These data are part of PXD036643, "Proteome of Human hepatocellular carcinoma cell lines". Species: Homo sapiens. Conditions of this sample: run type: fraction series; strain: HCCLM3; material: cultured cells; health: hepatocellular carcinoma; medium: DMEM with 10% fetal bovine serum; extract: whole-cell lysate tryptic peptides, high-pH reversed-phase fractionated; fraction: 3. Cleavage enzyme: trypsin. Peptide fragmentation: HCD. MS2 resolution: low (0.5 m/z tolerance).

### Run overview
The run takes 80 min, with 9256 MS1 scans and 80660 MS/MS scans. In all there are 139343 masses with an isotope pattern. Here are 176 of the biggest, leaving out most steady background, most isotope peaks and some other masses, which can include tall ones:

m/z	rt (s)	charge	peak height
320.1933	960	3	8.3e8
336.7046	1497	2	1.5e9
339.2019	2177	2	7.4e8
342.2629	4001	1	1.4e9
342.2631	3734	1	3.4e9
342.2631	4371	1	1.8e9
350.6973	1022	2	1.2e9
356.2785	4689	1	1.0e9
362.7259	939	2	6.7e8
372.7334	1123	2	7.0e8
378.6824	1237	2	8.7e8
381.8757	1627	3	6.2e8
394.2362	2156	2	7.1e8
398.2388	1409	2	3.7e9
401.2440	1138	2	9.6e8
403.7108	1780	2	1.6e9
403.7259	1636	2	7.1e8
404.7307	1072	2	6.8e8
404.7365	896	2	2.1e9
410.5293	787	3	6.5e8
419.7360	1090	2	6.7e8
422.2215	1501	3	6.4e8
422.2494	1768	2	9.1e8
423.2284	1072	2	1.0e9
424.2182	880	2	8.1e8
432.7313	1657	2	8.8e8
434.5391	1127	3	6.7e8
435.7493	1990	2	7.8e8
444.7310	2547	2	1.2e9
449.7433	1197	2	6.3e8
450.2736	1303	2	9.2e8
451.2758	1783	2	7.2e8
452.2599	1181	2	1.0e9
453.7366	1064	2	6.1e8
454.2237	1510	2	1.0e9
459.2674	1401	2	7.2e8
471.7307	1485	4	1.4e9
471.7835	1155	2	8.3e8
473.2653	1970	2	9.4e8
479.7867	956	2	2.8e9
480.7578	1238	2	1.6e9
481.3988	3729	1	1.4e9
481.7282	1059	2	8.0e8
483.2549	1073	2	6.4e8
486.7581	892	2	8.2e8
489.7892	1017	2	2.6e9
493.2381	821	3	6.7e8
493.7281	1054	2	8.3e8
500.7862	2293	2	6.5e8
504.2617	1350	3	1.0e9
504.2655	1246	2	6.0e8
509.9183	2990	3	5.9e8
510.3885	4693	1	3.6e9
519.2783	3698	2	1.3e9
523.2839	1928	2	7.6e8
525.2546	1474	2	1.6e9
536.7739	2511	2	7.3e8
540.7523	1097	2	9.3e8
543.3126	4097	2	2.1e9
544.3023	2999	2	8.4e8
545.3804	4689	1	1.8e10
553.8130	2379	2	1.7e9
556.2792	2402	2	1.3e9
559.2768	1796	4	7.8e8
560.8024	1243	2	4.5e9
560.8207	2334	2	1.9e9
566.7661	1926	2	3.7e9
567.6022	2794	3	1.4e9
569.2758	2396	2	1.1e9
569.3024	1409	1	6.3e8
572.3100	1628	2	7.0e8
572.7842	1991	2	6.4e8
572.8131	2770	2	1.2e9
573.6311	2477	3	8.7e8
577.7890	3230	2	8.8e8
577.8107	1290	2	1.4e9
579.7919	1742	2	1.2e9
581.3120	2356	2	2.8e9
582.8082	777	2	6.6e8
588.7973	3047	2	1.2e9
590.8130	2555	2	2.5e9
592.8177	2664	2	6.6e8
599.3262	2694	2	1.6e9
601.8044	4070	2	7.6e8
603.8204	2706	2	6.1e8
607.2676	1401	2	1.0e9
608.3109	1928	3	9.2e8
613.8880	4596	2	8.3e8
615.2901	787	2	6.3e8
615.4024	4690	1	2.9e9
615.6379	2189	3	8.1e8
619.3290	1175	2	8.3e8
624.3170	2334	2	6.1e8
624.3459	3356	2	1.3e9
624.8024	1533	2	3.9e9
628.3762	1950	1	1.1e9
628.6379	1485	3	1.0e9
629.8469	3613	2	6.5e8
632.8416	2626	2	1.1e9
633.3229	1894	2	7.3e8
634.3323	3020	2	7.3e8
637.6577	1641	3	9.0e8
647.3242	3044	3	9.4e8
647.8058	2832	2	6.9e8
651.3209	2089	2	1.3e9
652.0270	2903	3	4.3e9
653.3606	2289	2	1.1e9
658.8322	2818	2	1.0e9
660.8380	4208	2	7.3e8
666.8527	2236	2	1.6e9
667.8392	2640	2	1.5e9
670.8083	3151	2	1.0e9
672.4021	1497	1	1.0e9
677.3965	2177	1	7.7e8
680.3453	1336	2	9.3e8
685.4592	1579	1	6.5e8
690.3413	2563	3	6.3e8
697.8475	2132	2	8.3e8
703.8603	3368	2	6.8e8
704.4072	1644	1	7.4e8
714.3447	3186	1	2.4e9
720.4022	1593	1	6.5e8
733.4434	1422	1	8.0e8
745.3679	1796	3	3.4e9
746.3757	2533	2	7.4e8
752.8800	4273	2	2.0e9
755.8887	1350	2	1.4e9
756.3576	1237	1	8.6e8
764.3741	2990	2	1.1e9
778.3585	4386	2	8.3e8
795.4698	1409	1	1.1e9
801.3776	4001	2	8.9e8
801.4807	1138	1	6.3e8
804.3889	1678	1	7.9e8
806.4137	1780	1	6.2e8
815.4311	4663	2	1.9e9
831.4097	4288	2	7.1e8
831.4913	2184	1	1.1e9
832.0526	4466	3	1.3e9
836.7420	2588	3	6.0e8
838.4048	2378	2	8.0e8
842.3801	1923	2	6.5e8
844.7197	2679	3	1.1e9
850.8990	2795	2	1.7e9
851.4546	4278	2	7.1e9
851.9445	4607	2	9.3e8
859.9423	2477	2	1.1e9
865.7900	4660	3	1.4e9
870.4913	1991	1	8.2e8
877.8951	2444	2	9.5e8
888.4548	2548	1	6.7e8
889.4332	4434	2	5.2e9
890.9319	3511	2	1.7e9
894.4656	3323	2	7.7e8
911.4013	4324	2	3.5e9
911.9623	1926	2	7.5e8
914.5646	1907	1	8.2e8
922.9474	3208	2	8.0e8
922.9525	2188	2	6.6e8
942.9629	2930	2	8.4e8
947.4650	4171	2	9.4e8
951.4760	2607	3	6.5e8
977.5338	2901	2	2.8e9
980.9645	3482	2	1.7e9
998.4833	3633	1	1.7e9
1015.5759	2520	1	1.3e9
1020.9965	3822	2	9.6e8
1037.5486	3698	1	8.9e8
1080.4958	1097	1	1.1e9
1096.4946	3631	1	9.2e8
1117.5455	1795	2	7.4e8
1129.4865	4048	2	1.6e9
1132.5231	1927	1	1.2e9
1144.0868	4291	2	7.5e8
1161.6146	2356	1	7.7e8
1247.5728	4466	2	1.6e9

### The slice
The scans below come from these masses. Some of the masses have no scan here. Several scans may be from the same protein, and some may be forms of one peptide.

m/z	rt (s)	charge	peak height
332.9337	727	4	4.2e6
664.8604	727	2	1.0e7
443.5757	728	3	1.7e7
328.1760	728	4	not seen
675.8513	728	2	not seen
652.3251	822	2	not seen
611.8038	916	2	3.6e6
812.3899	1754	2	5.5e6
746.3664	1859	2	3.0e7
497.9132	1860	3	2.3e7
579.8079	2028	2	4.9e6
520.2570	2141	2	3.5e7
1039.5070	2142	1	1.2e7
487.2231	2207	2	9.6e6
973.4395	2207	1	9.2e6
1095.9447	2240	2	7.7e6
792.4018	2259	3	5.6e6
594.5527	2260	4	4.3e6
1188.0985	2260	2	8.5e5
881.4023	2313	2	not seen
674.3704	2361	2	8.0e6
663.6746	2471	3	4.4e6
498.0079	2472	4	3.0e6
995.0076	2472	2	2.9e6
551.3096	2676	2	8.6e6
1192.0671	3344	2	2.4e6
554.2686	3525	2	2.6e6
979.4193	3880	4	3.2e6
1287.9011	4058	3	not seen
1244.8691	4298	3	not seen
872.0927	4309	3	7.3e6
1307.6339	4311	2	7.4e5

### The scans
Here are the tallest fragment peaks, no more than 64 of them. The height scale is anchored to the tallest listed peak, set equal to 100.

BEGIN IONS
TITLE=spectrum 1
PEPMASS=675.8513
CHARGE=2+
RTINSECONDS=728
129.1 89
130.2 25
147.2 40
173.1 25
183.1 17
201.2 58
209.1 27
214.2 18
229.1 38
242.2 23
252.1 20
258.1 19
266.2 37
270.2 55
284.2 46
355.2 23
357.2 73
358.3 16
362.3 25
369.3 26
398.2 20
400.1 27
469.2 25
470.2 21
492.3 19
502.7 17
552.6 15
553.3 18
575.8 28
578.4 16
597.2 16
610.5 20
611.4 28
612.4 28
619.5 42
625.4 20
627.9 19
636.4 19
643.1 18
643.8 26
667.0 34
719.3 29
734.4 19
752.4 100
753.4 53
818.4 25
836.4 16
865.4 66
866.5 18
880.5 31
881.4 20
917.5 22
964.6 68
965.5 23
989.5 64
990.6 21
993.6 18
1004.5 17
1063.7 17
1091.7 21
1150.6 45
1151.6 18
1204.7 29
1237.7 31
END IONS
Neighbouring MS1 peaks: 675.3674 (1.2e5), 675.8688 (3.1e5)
Putative peptide: LSSVVTQHDSKK and a sodium ion in place of a proton (+21.982 Da), position not fixed by the fragments
Posterior probability: 90%
Ions assigned: [(129.1, "y1-18"), (147.2, "y1"), (173.1, "a2"), (183.1, "b2-18"), (201.2, "b2"), (270.2, "b3-18"), (362.3, "y3"), (369.3, "b4-18"), (575.8, "y10^2"), (619.5, "y11^2"), (636.4, "y5"), (667.0, "prec-18^2"), (865.4, "y7"), (866.5, "y7 M+1"), (964.6, "y8"), (965.5, "y8 M+1"), (989.5, "b9"), (990.6, "b9 M+1"), (1063.7, "y9"), (1150.6, "y10"), (1151.6, "y10 M+1"), (1204.7, "b11"), (1237.7, "y11")]

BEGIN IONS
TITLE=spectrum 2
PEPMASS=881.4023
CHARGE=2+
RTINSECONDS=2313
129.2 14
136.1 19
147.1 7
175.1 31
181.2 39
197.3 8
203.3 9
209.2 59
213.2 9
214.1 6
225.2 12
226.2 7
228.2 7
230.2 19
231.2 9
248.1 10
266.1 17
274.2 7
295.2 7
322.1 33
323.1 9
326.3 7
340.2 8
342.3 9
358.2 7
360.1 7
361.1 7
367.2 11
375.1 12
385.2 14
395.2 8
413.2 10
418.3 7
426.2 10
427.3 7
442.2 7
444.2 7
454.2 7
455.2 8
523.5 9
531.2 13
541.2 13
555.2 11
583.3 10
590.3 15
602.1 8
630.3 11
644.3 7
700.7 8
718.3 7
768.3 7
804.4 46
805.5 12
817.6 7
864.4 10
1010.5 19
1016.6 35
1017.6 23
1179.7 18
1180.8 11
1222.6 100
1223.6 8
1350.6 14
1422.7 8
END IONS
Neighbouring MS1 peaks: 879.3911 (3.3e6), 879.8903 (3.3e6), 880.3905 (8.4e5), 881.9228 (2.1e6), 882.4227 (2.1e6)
Putative peptide: HAMNEYPDSC(cam)AVLVR
Posterior probability: 99%
Ions assigned: [(136.1, "imm(Y)"), (175.1, "y1"), (181.2, "a2"), (209.2, "b2"), (274.2, "y2"), (322.1, "b3-18"), (340.2, "b3"), (426.2, "a4"), (454.2, "b4"), (523.5, "b9^2"), (555.2, "a5"), (583.3, "b5"), (590.3, "y10^2"), (718.3, "a6"), (804.4, "y7"), (805.5, "y7 M+1"), (1016.6, "y9"), (1017.6, "y9 M+1"), (1179.7, "y10"), (1180.8, "y10 M+1"), (1422.7, "y12")]

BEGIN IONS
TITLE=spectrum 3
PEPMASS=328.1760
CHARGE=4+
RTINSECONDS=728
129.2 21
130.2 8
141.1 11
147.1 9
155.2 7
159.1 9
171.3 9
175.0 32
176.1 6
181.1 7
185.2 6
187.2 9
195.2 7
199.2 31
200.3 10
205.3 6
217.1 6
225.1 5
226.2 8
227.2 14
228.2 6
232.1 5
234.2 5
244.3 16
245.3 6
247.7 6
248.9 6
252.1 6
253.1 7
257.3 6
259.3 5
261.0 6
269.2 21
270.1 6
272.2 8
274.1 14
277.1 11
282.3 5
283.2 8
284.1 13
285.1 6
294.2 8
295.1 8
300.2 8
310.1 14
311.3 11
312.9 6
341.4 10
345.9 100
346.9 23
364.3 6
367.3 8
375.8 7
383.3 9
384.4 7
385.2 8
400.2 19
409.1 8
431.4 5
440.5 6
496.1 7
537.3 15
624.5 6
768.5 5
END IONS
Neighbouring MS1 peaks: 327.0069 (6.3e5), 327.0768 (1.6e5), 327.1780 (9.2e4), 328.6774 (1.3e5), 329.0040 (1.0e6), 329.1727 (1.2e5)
Putative peptide: IIGEESGSHRPK
Posterior probability: 99%
Ions assigned: [(129.2, "y1-18"), (147.1, "y1"), (199.2, "a2"), (226.2, "y2-18"), (227.2, "b2"), (244.3, "y2"), (269.2, "y4^2"), (284.1, "b3"), (341.4, "y6^2"), (385.2, "y7^2 or a4"), (400.2, "y3"), (537.3, "y4"), (624.5, "y5"), (768.5, "y7")]

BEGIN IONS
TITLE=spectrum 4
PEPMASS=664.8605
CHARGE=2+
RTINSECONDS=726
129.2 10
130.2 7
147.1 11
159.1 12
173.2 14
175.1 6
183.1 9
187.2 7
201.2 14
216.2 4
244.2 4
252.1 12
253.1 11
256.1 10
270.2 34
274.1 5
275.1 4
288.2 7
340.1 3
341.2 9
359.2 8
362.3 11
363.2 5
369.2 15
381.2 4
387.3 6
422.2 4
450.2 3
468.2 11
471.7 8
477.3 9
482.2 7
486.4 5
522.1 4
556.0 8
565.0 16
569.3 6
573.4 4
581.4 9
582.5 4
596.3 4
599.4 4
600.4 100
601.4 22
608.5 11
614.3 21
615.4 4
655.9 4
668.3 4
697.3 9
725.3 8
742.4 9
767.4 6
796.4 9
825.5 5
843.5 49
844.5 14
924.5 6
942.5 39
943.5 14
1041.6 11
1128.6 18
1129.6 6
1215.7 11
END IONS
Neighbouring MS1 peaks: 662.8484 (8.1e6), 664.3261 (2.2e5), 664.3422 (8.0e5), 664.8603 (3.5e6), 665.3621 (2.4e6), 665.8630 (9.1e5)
Against scan 1, the neutral mass is about 21.98 Da lighter. Shared peaks include scan 1's b2, y1 and y3. Moved by the same mass: that scan's y5 to 614.3, y7 to 843.5, y8 to 942.5, y9 to 1041.6, y10 to 1128.6.
Putative peptide: LSSVVTQHDSKK
Posterior probability: 99%
Ions assigned: [(129.2, "y1-18"), (147.1, "y1"), (173.2, "a2"), (183.1, "b2-18"), (201.2, "b2"), (270.2, "b3-18"), (288.2, "b3"), (359.2, "a4"), (362.3, "y3"), (369.2, "b4-18"), (387.3, "b4"), (422.2, "y7^2"), (468.2, "b5-18"), (471.7, "y8^2"), (477.3, "y4"), (486.4, "b5"), (556.0, "y10-18^2"), (565.0, "y10^2"), (569.3, "b6-18"), (596.3, "y5-18"), (608.5, "y11^2"), (614.3, "y5"), (615.4, "y5 M+1"), (655.9, "prec-18^2"), (697.3, "b7-18"), (725.3, "y6-17"), (742.4, "y6"), (825.5, "y7-18"), (843.5, "y7"), (844.5, "y7 M+1"), (924.5, "y8-18"), (942.5, "y8"), (943.5, "y8 M+1"), (1041.6, "y9"), (1128.6, "y10"), (1129.6, "y10 M+1"), (1215.7, "y11")]

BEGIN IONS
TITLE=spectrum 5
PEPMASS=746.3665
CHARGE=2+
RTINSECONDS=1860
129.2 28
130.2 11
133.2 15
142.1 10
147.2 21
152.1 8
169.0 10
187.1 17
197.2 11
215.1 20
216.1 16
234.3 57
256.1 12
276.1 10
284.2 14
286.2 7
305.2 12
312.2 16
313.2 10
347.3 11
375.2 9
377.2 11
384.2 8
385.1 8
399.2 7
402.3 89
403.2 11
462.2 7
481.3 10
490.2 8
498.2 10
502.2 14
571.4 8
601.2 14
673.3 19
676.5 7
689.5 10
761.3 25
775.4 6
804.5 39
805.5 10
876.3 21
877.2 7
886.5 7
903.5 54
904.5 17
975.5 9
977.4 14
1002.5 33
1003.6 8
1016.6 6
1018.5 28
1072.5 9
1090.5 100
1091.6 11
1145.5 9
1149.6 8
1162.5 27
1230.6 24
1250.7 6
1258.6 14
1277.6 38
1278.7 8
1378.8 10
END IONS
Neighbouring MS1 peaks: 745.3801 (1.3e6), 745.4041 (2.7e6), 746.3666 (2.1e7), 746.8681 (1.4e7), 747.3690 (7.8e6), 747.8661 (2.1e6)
Putative peptide: LTDC(cam)VVMRDPASK
Posterior probability: 99%
Ions assigned: [(129.2, "y1-18"), (147.2, "y1"), (187.1, "a2"), (197.2, "b2-18"), (215.1, "b2"), (234.3, "y2"), (305.2, "y3"), (312.2, "b3-18"), (384.2, "y4-18"), (402.3, "y4"), (403.2, "y4 M+1"), (462.2, "a4"), (490.2, "b4"), (571.4, "b5-18"), (673.3, "y6"), (804.5, "y7"), (805.5, "y7 M+1"), (886.5, "y8-17"), (903.5, "y8"), (904.5, "y8 M+1"), (975.5, "b8"), (1002.5, "y9"), (1003.6, "y9 M+1"), (1072.5, "b9-18"), (1090.5, "b9"), (1091.6, "b9 M+1"), (1162.5, "y10"), (1230.6, "a11"), (1258.6, "b11"), (1277.6, "y11"), (1278.7, "y11 M+1"), (1378.8, "y12")]

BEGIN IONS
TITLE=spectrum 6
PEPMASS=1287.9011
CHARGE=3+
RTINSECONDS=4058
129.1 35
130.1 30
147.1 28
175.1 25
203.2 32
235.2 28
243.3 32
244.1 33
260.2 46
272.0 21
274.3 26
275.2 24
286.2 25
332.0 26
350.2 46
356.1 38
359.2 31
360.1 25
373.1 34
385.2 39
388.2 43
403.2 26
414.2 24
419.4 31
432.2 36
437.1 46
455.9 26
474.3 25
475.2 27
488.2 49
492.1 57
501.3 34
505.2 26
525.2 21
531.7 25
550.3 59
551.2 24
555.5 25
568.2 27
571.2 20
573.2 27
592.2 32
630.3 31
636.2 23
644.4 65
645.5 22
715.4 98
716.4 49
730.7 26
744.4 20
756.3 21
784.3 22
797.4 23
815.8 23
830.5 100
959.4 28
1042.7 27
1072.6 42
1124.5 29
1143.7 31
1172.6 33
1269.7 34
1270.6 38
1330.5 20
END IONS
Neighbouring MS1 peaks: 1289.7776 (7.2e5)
Putative peptide: SDQTC(cam)LEPSC(cam)SC(cam)SSENQEC(cam)QTAASTGEILEILKK as its M+1 isotope
Posterior probability: 90%
Ions assigned: [(129.1, "y1-18"), (147.1, "y1"), (175.1, "a2"), (203.2, "b2"), (388.2, "y3"), (414.2, "b4-18"), (432.2, "b4"), (501.3, "y4"), (592.2, "b5"), (630.3, "y5"), (1042.7, "y9"), (1143.7, "y10")]

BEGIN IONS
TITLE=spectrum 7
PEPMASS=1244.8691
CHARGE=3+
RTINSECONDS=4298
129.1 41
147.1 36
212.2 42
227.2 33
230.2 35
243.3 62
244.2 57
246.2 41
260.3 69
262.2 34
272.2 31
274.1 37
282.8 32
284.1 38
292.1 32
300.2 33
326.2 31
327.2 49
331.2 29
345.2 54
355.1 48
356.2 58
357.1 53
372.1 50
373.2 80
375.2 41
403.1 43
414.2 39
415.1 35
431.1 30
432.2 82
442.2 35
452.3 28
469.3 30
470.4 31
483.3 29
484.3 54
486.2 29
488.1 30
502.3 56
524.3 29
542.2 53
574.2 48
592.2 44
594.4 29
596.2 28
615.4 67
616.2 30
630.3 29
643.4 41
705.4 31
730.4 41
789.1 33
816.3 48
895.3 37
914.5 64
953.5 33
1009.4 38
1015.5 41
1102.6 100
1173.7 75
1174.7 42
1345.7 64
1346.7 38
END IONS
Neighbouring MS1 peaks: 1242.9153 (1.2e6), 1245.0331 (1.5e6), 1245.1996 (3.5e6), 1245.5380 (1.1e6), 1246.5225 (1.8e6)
Putative peptide: SDQTC(cam)LEPSC(cam)SC(cam)SSENQEC(cam)QTAASTGEILEILK
Posterior probability: 90%
Ions assigned: [(129.1, "y1-18"), (147.1, "y1"), (260.3, "y2"), (331.2, "b3"), (373.2, "y3"), (432.2, "b4"), (502.3, "y4"), (574.2, "b5-18"), (592.2, "b5"), (615.4, "y5"), (616.2, "y5 M+1"), (705.4, "b6"), (914.5, "y8"), (1015.5, "y9"), (1102.6, "y10"), (1173.7, "y11"), (1174.7, "y11 M+1"), (1345.7, "y13"), (1346.7, "y13 M+1")]

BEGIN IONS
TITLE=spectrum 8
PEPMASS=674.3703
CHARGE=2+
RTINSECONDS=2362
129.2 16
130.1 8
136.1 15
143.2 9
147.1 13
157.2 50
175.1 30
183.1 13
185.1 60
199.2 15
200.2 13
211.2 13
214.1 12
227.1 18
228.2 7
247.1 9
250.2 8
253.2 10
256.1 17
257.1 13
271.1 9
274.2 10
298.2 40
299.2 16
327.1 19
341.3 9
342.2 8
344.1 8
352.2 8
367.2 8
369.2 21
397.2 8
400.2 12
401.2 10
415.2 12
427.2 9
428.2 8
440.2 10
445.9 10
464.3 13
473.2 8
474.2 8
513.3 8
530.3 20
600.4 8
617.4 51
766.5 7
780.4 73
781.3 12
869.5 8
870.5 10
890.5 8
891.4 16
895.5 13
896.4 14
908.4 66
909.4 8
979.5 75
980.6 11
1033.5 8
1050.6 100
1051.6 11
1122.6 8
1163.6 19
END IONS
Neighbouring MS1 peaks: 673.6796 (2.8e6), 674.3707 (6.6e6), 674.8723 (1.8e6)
Putative peptide: ALIAAQYSGAQVR
Posterior probability: 99%
Ions assigned: [(136.1, "imm(Y)"), (157.2, "a2"), (175.1, "y1"), (185.1, "b2"), (256.1, "y2-18"), (274.2, "y2"), (298.2, "b3"), (341.3, "a4"), (369.2, "b4"), (440.2, "b5"), (473.2, "y4"), (513.3, "y5-17"), (530.3, "y5"), (600.4, "y6-17"), (617.4, "y6"), (780.4, "y7"), (781.3, "y7 M+1"), (890.5, "y8-18"), (891.4, "y8-17"), (908.4, "y8"), (909.4, "y8 M+1"), (979.5, "y9"), (980.6, "y9 M+1"), (1033.5, "y10-17"), (1050.6, "y10"), (1051.6, "y10 M+1"), (1163.6, "y11")]

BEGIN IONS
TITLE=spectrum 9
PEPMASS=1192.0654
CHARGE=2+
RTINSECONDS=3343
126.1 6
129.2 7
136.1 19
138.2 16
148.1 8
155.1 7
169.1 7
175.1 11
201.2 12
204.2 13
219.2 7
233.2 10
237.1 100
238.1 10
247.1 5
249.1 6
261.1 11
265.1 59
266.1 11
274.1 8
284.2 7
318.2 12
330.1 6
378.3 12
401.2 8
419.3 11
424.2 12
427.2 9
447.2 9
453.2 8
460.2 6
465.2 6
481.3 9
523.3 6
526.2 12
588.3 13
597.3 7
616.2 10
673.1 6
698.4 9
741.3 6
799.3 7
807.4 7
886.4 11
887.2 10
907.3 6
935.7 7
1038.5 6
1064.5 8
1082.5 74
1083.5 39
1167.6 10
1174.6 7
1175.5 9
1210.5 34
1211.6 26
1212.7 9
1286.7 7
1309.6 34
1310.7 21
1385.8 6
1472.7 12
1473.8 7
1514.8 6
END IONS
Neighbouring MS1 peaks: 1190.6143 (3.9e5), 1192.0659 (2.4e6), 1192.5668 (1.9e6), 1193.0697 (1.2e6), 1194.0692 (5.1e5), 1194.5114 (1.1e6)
Putative peptide: TYLSEGPYYVKPVSTTAVEGAE + a sodium ion in place of a proton (+21.982 Da) (site open)
Posterior probability: 90%
Ions assigned: [(136.1, "imm(Y)"), (148.1, "y1"), (219.2, "y2"), (237.1, "a2"), (247.1, "b2-18"), (265.1, "b2"), (378.3, "b3"), (427.2, "y4"), (447.2, "b4-18"), (465.2, "b4"), (526.2, "y5"), (597.3, "y6"), (698.4, "y7"), (799.3, "y8"), (886.4, "y9"), (1064.5, "y11-18"), (1082.5, "y11"), (1083.5, "y11 M+1"), (1210.5, "y12"), (1211.6, "y12 M+1"), (1309.6, "y13"), (1310.7, "y13 M+1"), (1472.7, "y14"), (1473.8, "y14 M+1")]

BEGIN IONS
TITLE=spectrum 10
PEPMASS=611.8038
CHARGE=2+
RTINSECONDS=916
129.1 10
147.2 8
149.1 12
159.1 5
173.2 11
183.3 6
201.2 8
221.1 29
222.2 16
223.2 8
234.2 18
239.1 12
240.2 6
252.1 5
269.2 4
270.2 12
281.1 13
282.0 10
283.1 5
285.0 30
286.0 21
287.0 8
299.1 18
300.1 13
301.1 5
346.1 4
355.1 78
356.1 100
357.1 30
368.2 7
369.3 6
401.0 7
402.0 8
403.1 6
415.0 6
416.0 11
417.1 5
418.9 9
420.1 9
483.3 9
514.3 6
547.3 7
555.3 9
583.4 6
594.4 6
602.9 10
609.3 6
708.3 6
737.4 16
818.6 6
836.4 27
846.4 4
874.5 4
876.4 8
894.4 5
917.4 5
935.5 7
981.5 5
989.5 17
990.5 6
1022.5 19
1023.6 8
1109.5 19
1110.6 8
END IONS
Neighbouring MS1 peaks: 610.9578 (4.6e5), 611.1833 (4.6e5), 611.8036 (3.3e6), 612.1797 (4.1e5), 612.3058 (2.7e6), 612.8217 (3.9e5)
Putative peptide: no reliable match

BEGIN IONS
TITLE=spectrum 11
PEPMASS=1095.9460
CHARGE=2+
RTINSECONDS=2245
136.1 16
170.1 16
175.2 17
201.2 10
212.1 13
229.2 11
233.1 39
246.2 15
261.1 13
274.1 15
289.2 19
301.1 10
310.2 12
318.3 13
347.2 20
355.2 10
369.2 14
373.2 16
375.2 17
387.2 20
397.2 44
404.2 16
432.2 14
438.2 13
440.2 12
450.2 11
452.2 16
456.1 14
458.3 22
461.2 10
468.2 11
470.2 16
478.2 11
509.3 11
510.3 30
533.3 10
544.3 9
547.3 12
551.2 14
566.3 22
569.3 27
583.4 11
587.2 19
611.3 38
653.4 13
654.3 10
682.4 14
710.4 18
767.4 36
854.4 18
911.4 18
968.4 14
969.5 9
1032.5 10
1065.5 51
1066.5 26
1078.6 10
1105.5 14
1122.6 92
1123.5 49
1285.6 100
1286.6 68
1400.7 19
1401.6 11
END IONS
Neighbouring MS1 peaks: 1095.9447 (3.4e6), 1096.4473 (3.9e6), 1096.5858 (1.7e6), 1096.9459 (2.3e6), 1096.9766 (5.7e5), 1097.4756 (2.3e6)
Putative peptide: NMGGPYGGGN(deam)YGPGGSGGSGGYGGR
Posterior probability: 30%
Competing matches: N(deam)MGGPYGGGNYGPGGSGGSGGYGGR, probability 10%
The site of the modification is ambiguous.
Ions assigned, assuming the first: [(136.1, "imm(Y)"), (175.2, "y1"), (229.2, "b2-17"), (246.2, "b2"), (289.2, "y3"), (440.2, "b5-17"), (452.2, "y4"), (509.3, "y5"), (533.3, "y13^2"), (566.3, "y6"), (653.4, "y7"), (710.4, "y8"), (767.4, "y9"), (854.4, "y10"), (911.4, "y11"), (968.4, "y12"), (969.5, "y12 M+1"), (1065.5, "y13"), (1066.5, "y13 M+1"), (1105.5, "y14-17"), (1122.6, "y14"), (1123.5, "y14 M+1"), (1285.6, "y15"), (1286.6, "y15 M+1"), (1400.7, "y16"), (1401.6, "y16 M+1")]

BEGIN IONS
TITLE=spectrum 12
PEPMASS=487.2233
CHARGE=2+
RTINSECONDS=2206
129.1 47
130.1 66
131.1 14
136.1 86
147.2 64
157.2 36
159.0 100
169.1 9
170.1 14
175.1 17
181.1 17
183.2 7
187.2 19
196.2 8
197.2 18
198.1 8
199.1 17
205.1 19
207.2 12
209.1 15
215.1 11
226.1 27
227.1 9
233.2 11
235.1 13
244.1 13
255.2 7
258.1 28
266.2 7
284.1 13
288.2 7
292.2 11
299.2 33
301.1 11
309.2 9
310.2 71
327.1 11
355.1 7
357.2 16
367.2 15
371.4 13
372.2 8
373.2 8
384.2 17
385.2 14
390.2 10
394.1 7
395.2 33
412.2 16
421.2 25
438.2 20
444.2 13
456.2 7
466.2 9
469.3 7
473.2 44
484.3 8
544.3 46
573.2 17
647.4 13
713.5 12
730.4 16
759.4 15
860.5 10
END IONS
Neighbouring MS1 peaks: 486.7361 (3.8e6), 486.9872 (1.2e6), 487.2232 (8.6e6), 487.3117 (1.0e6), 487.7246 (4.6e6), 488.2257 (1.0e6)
Putative peptide: ENWAYYK
Posterior probability: 99%
Ions assigned: [(129.1, "y1-18"), (136.1, "imm(Y)"), (147.2, "y1"), (159.0, "imm(W)"), (226.1, "b2-18"), (244.1, "b2"), (292.2, "y2-18"), (310.2, "y2"), (412.2, "b3-18"), (456.2, "y3-17"), (473.2, "y3"), (544.3, "y4"), (730.4, "y5")]

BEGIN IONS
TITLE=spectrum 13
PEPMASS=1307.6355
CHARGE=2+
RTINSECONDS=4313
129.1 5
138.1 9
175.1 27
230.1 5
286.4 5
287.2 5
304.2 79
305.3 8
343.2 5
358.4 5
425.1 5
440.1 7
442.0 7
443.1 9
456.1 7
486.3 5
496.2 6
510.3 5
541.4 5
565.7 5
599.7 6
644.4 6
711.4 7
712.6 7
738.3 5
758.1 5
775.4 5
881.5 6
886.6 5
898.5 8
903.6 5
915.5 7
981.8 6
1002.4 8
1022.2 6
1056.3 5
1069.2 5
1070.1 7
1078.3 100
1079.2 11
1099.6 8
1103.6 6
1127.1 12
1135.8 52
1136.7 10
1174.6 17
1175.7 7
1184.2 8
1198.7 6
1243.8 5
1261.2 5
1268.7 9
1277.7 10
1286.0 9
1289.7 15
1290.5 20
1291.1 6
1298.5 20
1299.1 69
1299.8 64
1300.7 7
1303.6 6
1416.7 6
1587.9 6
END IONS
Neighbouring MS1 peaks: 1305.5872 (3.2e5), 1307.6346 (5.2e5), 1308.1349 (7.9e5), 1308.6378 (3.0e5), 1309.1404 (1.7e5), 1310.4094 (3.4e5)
Putative peptide: QTDDLRGEIAVLEATVQNNQDER
Posterior probability: 99%
Ions assigned: [(175.1, "y1"), (230.1, "b2"), (287.2, "y2-17"), (304.2, "y2"), (443.1, "b4-17"), (644.4, "y5-17"), (711.4, "b6-18"), (775.4, "y6"), (898.5, "b8-17"), (915.5, "b8"), (1002.4, "y8"), (1078.3, "y19^2"), (1099.6, "b10"), (1103.6, "y9"), (1135.8, "y20^2"), (1174.6, "y10"), (1175.7, "y10 M+1"), (1184.2, "y21-18^2"), (1198.7, "b11"), (1243.8, "y22^2"), (1299.1, "prec-18^2"), (1303.6, "y11"), (1416.7, "y12")]

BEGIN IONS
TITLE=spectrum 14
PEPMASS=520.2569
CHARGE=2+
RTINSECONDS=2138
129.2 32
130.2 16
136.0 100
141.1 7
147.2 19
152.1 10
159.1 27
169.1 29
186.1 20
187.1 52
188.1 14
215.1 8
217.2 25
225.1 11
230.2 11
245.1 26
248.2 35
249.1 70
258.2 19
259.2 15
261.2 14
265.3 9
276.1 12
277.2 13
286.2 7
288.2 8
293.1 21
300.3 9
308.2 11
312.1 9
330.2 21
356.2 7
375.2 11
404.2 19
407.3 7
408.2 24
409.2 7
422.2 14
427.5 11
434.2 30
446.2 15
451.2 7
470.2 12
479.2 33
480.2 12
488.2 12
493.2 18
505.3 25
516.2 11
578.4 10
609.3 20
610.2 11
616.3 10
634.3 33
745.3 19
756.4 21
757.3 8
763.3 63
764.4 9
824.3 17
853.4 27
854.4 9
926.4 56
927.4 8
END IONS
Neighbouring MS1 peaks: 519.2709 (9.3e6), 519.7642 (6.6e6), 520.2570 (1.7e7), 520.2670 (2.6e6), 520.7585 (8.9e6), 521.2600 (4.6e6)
Putative peptide: IYEEAWTK
Posterior probability: 99%
Ions assigned: [(129.2, "y1-18"), (136.0, "imm(Y)"), (147.2, "y1"), (159.1, "imm(W)"), (248.2, "y2"), (249.1, "a2"), (277.2, "b2"), (434.2, "y3"), (488.2, "y4-17"), (505.3, "y4"), (616.3, "y5-18"), (634.3, "y5"), (745.3, "y6-18"), (763.3, "y6"), (764.4, "y6 M+1"), (926.4, "y7"), (927.4, "y7 M+1")]

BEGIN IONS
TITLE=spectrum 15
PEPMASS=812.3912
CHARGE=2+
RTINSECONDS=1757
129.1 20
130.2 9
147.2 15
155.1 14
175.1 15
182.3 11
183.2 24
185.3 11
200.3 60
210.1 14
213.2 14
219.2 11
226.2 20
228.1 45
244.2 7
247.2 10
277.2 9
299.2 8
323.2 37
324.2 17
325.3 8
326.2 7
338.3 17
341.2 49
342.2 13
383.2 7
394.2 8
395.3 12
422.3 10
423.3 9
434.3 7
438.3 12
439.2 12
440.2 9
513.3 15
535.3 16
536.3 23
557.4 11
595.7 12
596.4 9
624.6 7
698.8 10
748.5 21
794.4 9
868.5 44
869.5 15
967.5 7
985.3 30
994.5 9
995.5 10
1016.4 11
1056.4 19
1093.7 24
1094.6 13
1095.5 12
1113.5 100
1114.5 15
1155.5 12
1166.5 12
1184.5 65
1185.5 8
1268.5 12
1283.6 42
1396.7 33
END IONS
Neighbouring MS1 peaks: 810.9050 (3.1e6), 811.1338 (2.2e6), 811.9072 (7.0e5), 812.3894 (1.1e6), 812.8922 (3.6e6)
Putative peptide: QVLVAPGNAGTAC(cam)SEK, carrying a sodium ion in place of a proton (+21.982 Da) at an undetermined site
Posterior probability: 90%
Ions assigned: [(129.1, "y1-18"), (147.2, "y1"), (200.3, "a2"), (210.1, "b2-18"), (228.1, "b2"), (323.2, "b3-18"), (341.2, "b3"), (422.3, "b4-18"), (557.4, "y11^2"), (698.8, "y14^2"), (748.5, "y15^2"), (1016.4, "y10"), (1113.5, "y11"), (1114.5, "y11 M+1"), (1166.5, "y12-18"), (1184.5, "y12"), (1185.5, "y12 M+1"), (1283.6, "y13"), (1396.7, "y14")]

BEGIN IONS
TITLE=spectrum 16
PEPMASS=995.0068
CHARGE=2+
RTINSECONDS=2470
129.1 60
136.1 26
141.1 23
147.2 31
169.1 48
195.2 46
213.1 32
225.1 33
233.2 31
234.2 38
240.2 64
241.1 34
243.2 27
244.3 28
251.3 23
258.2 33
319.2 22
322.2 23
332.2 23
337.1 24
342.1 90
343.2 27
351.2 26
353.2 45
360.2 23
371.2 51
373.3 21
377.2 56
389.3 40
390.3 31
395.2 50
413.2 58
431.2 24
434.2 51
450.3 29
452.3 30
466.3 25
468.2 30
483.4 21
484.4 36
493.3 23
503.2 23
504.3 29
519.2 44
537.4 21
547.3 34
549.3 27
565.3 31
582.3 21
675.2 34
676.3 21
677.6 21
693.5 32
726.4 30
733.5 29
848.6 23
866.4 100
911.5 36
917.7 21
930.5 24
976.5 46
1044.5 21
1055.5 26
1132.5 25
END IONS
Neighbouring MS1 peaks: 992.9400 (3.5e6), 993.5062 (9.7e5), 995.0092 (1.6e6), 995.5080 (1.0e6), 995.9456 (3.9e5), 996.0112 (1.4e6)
Putative peptide: EQHGLQLQSEINQLHSK
Posterior probability: 99%
Ions assigned: [(129.1, "y1-18"), (147.2, "y1"), (234.2, "y2"), (240.2, "b2-18"), (258.2, "b2"), (371.2, "y3"), (377.2, "b3-18"), (395.2, "b3"), (434.2, "b4-18"), (452.3, "b4"), (466.3, "y4-18"), (484.4, "y4"), (537.4, "a5"), (547.3, "b5-18"), (565.3, "b5"), (693.5, "b6"), (726.4, "y6"), (930.5, "y16^2"), (1055.5, "y9"), (1132.5, "b10-18")]

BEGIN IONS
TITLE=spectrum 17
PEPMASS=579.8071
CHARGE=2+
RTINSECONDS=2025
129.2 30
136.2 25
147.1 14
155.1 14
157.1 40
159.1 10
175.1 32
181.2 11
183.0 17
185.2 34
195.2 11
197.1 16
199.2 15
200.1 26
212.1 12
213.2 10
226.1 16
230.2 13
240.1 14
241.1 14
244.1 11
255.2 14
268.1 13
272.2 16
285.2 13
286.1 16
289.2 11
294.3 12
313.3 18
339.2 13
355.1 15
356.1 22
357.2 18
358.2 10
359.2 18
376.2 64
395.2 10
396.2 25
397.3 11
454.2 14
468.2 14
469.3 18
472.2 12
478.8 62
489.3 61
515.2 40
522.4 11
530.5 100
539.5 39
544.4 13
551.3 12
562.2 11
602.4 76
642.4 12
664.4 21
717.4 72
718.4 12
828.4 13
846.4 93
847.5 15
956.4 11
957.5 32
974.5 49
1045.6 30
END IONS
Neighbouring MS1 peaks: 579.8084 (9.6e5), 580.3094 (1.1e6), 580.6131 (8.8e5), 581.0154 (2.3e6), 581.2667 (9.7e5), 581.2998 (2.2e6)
Putative peptide: LAQEDLISNR
Posterior probability: 99%
Ions assigned: [(157.1, "a2 or y1-18"), (175.1, "y1"), (185.2, "b2"), (272.2, "y2-17"), (285.2, "a3"), (289.2, "y2"), (313.3, "b3"), (359.2, "y6^2 or y3-17"), (376.2, "y3"), (489.3, "y4"), (602.4, "y5"), (642.4, "a6"), (717.4, "y6"), (718.4, "y6 M+1"), (828.4, "y7-18"), (846.4, "y7"), (847.5, "y7 M+1"), (974.5, "y8"), (1045.6, "y9")]

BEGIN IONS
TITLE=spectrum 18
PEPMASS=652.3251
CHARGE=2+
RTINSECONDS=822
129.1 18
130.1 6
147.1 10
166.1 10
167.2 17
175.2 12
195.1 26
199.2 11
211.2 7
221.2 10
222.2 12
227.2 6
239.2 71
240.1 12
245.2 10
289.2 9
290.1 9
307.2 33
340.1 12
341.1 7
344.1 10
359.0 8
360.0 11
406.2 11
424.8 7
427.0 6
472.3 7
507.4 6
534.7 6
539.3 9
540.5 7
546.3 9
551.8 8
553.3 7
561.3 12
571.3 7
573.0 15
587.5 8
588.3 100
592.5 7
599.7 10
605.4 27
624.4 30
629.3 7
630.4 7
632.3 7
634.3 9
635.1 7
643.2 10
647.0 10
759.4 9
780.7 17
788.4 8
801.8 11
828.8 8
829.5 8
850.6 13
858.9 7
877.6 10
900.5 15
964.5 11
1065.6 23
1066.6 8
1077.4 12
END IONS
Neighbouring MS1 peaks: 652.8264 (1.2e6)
Putative peptide: THTGEKPFVC(cam)K
Posterior probability: 99%
Ions assigned: [(129.1, "y1-18"), (147.1, "y1"), (211.2, "a2"), (221.2, "b2-18"), (239.2, "b2"), (289.2, "y2-18"), (307.2, "y2"), (340.1, "b3"), (406.2, "y3"), (553.3, "y4"), (632.3, "y5-18"), (964.5, "y8"), (1065.6, "y9"), (1066.6, "y9 M+1")]

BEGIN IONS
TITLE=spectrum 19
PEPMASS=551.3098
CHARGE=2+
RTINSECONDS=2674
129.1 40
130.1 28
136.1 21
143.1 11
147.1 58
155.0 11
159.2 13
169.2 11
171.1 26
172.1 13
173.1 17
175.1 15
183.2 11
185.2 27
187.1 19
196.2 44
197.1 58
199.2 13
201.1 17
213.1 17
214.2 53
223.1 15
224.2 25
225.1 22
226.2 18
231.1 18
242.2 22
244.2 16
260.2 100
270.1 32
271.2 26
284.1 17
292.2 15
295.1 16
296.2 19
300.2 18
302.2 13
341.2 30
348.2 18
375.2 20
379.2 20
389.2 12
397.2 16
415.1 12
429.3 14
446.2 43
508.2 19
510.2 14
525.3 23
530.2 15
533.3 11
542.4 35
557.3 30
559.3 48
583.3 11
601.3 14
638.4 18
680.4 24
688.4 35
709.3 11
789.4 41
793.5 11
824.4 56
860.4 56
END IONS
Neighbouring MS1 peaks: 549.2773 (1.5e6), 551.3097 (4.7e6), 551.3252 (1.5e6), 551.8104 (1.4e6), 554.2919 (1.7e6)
Putative peptide: QLATEIADIK
Posterior probability: 99%
Ions assigned: [(129.1, "y1-18"), (147.1, "y1"), (214.2, "a2"), (224.2, "b2-18"), (242.2, "b2 or y2-18"), (260.2, "y2"), (295.1, "b3-18"), (296.2, "b3-17"), (375.2, "y3"), (397.2, "b4-17"), (429.3, "y4-17"), (446.2, "y4"), (525.3, "b5-18"), (542.4, "prec-18^2"), (559.3, "y5"), (638.4, "b6-18"), (688.4, "y6"), (789.4, "y7"), (824.4, "b8-18"), (860.4, "y8")]

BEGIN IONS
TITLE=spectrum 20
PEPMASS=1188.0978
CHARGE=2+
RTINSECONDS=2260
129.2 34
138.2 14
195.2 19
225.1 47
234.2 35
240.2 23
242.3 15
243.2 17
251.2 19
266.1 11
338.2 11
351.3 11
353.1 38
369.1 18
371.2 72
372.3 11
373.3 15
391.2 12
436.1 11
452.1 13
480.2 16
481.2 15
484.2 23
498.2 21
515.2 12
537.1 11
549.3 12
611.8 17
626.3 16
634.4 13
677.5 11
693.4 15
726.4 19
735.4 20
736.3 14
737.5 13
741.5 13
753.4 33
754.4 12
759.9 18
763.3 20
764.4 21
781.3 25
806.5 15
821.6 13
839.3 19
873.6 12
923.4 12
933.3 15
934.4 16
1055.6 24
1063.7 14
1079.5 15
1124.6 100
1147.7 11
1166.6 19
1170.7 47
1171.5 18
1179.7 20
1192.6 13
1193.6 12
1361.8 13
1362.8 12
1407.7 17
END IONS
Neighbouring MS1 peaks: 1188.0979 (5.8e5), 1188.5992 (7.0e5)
Compared with scan 16, this peptide measures about 386.18 Da heavier. Recurring here: scan 16's y2, y3, y4, y6 and y9. Shifted by that mass: that scan's b3 to 781.3 (b6 here), b6 to 1079.5 (b9 here).
Putative peptide: EEKEQHGLQLQSEINQLHSK
Posterior probability: 99%
Ions assigned: [(129.2, "y1-18"), (234.2, "y2"), (353.1, "y3-18"), (369.1, "b3-18"), (371.2, "y3"), (372.3, "y3 M+1"), (484.2, "y4"), (498.2, "b4-18"), (626.3, "b5-18"), (726.4, "y6"), (753.4, "a6"), (763.3, "b6-18"), (764.4, "b6-17"), (781.3, "b6"), (839.3, "y7"), (923.4, "a8"), (934.4, "b8-17"), (1055.6, "y9"), (1079.5, "b9"), (1166.6, "y10-17"), (1192.6, "b10"), (1407.7, "b12 or y12-17")]

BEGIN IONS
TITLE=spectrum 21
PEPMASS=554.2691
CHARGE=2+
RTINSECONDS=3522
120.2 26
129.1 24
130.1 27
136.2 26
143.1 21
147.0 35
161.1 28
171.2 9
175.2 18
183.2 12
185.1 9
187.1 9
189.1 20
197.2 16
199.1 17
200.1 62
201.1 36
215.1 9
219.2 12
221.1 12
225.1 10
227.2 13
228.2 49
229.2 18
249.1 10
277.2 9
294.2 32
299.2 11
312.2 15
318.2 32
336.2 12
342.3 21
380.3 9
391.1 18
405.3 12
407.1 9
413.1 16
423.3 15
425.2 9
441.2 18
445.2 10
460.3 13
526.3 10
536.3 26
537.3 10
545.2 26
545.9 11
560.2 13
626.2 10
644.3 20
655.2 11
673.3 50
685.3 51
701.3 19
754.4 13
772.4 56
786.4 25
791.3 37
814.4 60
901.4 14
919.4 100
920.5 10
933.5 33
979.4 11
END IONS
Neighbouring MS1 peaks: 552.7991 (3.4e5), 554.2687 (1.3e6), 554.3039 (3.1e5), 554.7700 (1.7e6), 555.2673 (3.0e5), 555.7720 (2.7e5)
Putative peptide: STFVLDEFK plus a sodium ion in place of a proton (+21.982 Da), site not determined
Posterior probability: 90%
Ions assigned: [(120.2, "imm(F)"), (129.1, "y1-18"), (130.1, "y1-17"), (147.0, "y1"), (161.1, "a2"), (171.2, "b2-18"), (189.1, "b2"), (294.2, "y2"), (318.2, "b3-18"), (336.2, "b3"), (423.3, "y3"), (460.3, "y7^2"), (545.2, "prec-18^2"), (560.2, "y4"), (673.3, "y5"), (685.3, "b6"), (754.4, "y6-18"), (772.4, "y6"), (786.4, "a7"), (814.4, "b7"), (901.4, "y7-18"), (919.4, "y7"), (920.5, "y7 M+1")]

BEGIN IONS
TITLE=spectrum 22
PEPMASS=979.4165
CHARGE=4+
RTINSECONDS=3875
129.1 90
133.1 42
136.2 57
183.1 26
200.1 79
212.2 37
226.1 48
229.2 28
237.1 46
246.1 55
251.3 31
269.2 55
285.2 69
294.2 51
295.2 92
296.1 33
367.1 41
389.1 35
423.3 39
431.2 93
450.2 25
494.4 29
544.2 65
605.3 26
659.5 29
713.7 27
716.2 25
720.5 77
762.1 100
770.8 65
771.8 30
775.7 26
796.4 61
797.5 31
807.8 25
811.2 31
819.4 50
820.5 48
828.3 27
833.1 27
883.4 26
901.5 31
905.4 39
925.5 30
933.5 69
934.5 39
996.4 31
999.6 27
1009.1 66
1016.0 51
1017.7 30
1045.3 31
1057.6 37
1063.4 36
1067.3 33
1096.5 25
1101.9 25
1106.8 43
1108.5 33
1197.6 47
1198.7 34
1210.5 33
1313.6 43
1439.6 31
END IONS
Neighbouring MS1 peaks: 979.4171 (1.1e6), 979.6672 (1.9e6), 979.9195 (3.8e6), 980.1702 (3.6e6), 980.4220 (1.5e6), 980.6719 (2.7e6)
Putative peptide: no peptide assigned

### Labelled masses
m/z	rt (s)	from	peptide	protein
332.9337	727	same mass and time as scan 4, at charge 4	LSSVVTQHDSKK	YARS1
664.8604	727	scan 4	LSSVVTQHDSKK	YARS1
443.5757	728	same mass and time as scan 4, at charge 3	LSSVVTQHDSKK	YARS1
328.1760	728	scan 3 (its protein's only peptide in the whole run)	IIGEESGSHRPK	TEX2 (rests on one peptide)
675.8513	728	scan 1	LSSVVTQHDSKK + a sodium ion in place of a proton (+21.982 Da) (site open)	YARS1
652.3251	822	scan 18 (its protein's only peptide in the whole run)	THTGEKPFVC(cam)K	ZNF561 (or a close relative) (rests on one peptide)
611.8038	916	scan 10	unassigned	-
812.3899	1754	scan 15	QVLVAPGNAGTAC(cam)SEK, carrying a sodium ion in place of a proton (+21.982 Da) at an undetermined site	GART
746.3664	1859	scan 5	LTDC(cam)VVMRDPASK	HNRNPA2B1
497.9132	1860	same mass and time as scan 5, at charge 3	LTDC(cam)VVMRDPASK	HNRNPA2B1
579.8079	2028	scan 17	LAQEDLISNR	EEA1
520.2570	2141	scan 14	IYEEAWTK	NAA15
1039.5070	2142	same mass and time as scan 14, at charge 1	IYEEAWTK	NAA15
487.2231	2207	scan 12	ENWAYYK	NAA15
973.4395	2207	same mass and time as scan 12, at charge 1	ENWAYYK	NAA15
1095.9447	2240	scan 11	NMGGPYGGGN(deam)YGPGGSGGSGGYGGR (only a guess)	HNRNPA2B1, if the peptide is right
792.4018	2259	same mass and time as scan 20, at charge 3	EEKEQHGLQLQSEINQLHSK	EEA1
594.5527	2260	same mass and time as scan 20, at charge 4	EEKEQHGLQLQSEINQLHSK	EEA1
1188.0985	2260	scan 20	EEKEQHGLQLQSEINQLHSK	EEA1
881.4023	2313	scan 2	HAMNEYPDSC(cam)AVLVR	APIP
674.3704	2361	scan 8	ALIAAQYSGAQVR	EEF1G
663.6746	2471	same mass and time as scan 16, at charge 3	EQHGLQLQSEINQLHSK	EEA1
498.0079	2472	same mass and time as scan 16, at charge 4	EQHGLQLQSEINQLHSK	EEA1
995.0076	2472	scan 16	EQHGLQLQSEINQLHSK	EEA1
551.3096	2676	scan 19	QLATEIADIK	EEA1
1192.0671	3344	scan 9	TYLSEGPYYVKPVSTTAVEGAE plus a sodium ion in place of a proton (+21.982 Da), site not determined	PSMD5
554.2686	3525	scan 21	STFVLDEFK and a sodium ion in place of a proton (+21.982 Da), position not fixed by the fragments	EEF1G
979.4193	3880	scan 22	unassigned	-
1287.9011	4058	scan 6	SDQTC(cam)LEPSC(cam)SC(cam)SSENQEC(cam)QTAASTGEILEILKK as its M+1 isotope	C5orf22
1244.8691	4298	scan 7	SDQTC(cam)LEPSC(cam)SC(cam)SSENQEC(cam)QTAASTGEILEILK	C5orf22
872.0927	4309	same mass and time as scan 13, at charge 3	QTDDLRGEIAVLEATVQNNQDER	EEA1
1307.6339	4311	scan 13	QTDDLRGEIAVLEATVQNNQDER	EEA1

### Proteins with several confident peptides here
- Scans 6 and 7: 2 peptides of UPF0489 protein C5orf22 (C5orf22, Q49AR2). These scans cover residues 211-244 of its 442 residues.
- Scans 8 and 21: 2 peptides of Elongation factor 1-gamma (EEF1G, P26641). These scans cover residues 18-30 and 286-294 of its 437 residues.
- Scans 12 and 14: 2 peptides of N-alpha-acetyltransferase 15, NatA auxiliary subunit (NAA15, Q9BXJ9). These scans cover residues 256-262 and 279-286 of its 866 residues.
- Scans 13, 16, 17, 19 and 20: 5 peptides of Early endosome antigen 1 (EEA1, Q15075). These scans cover residues 167-176, 403-422, 1058-1067 and 1270-1292 of its 1411 residues.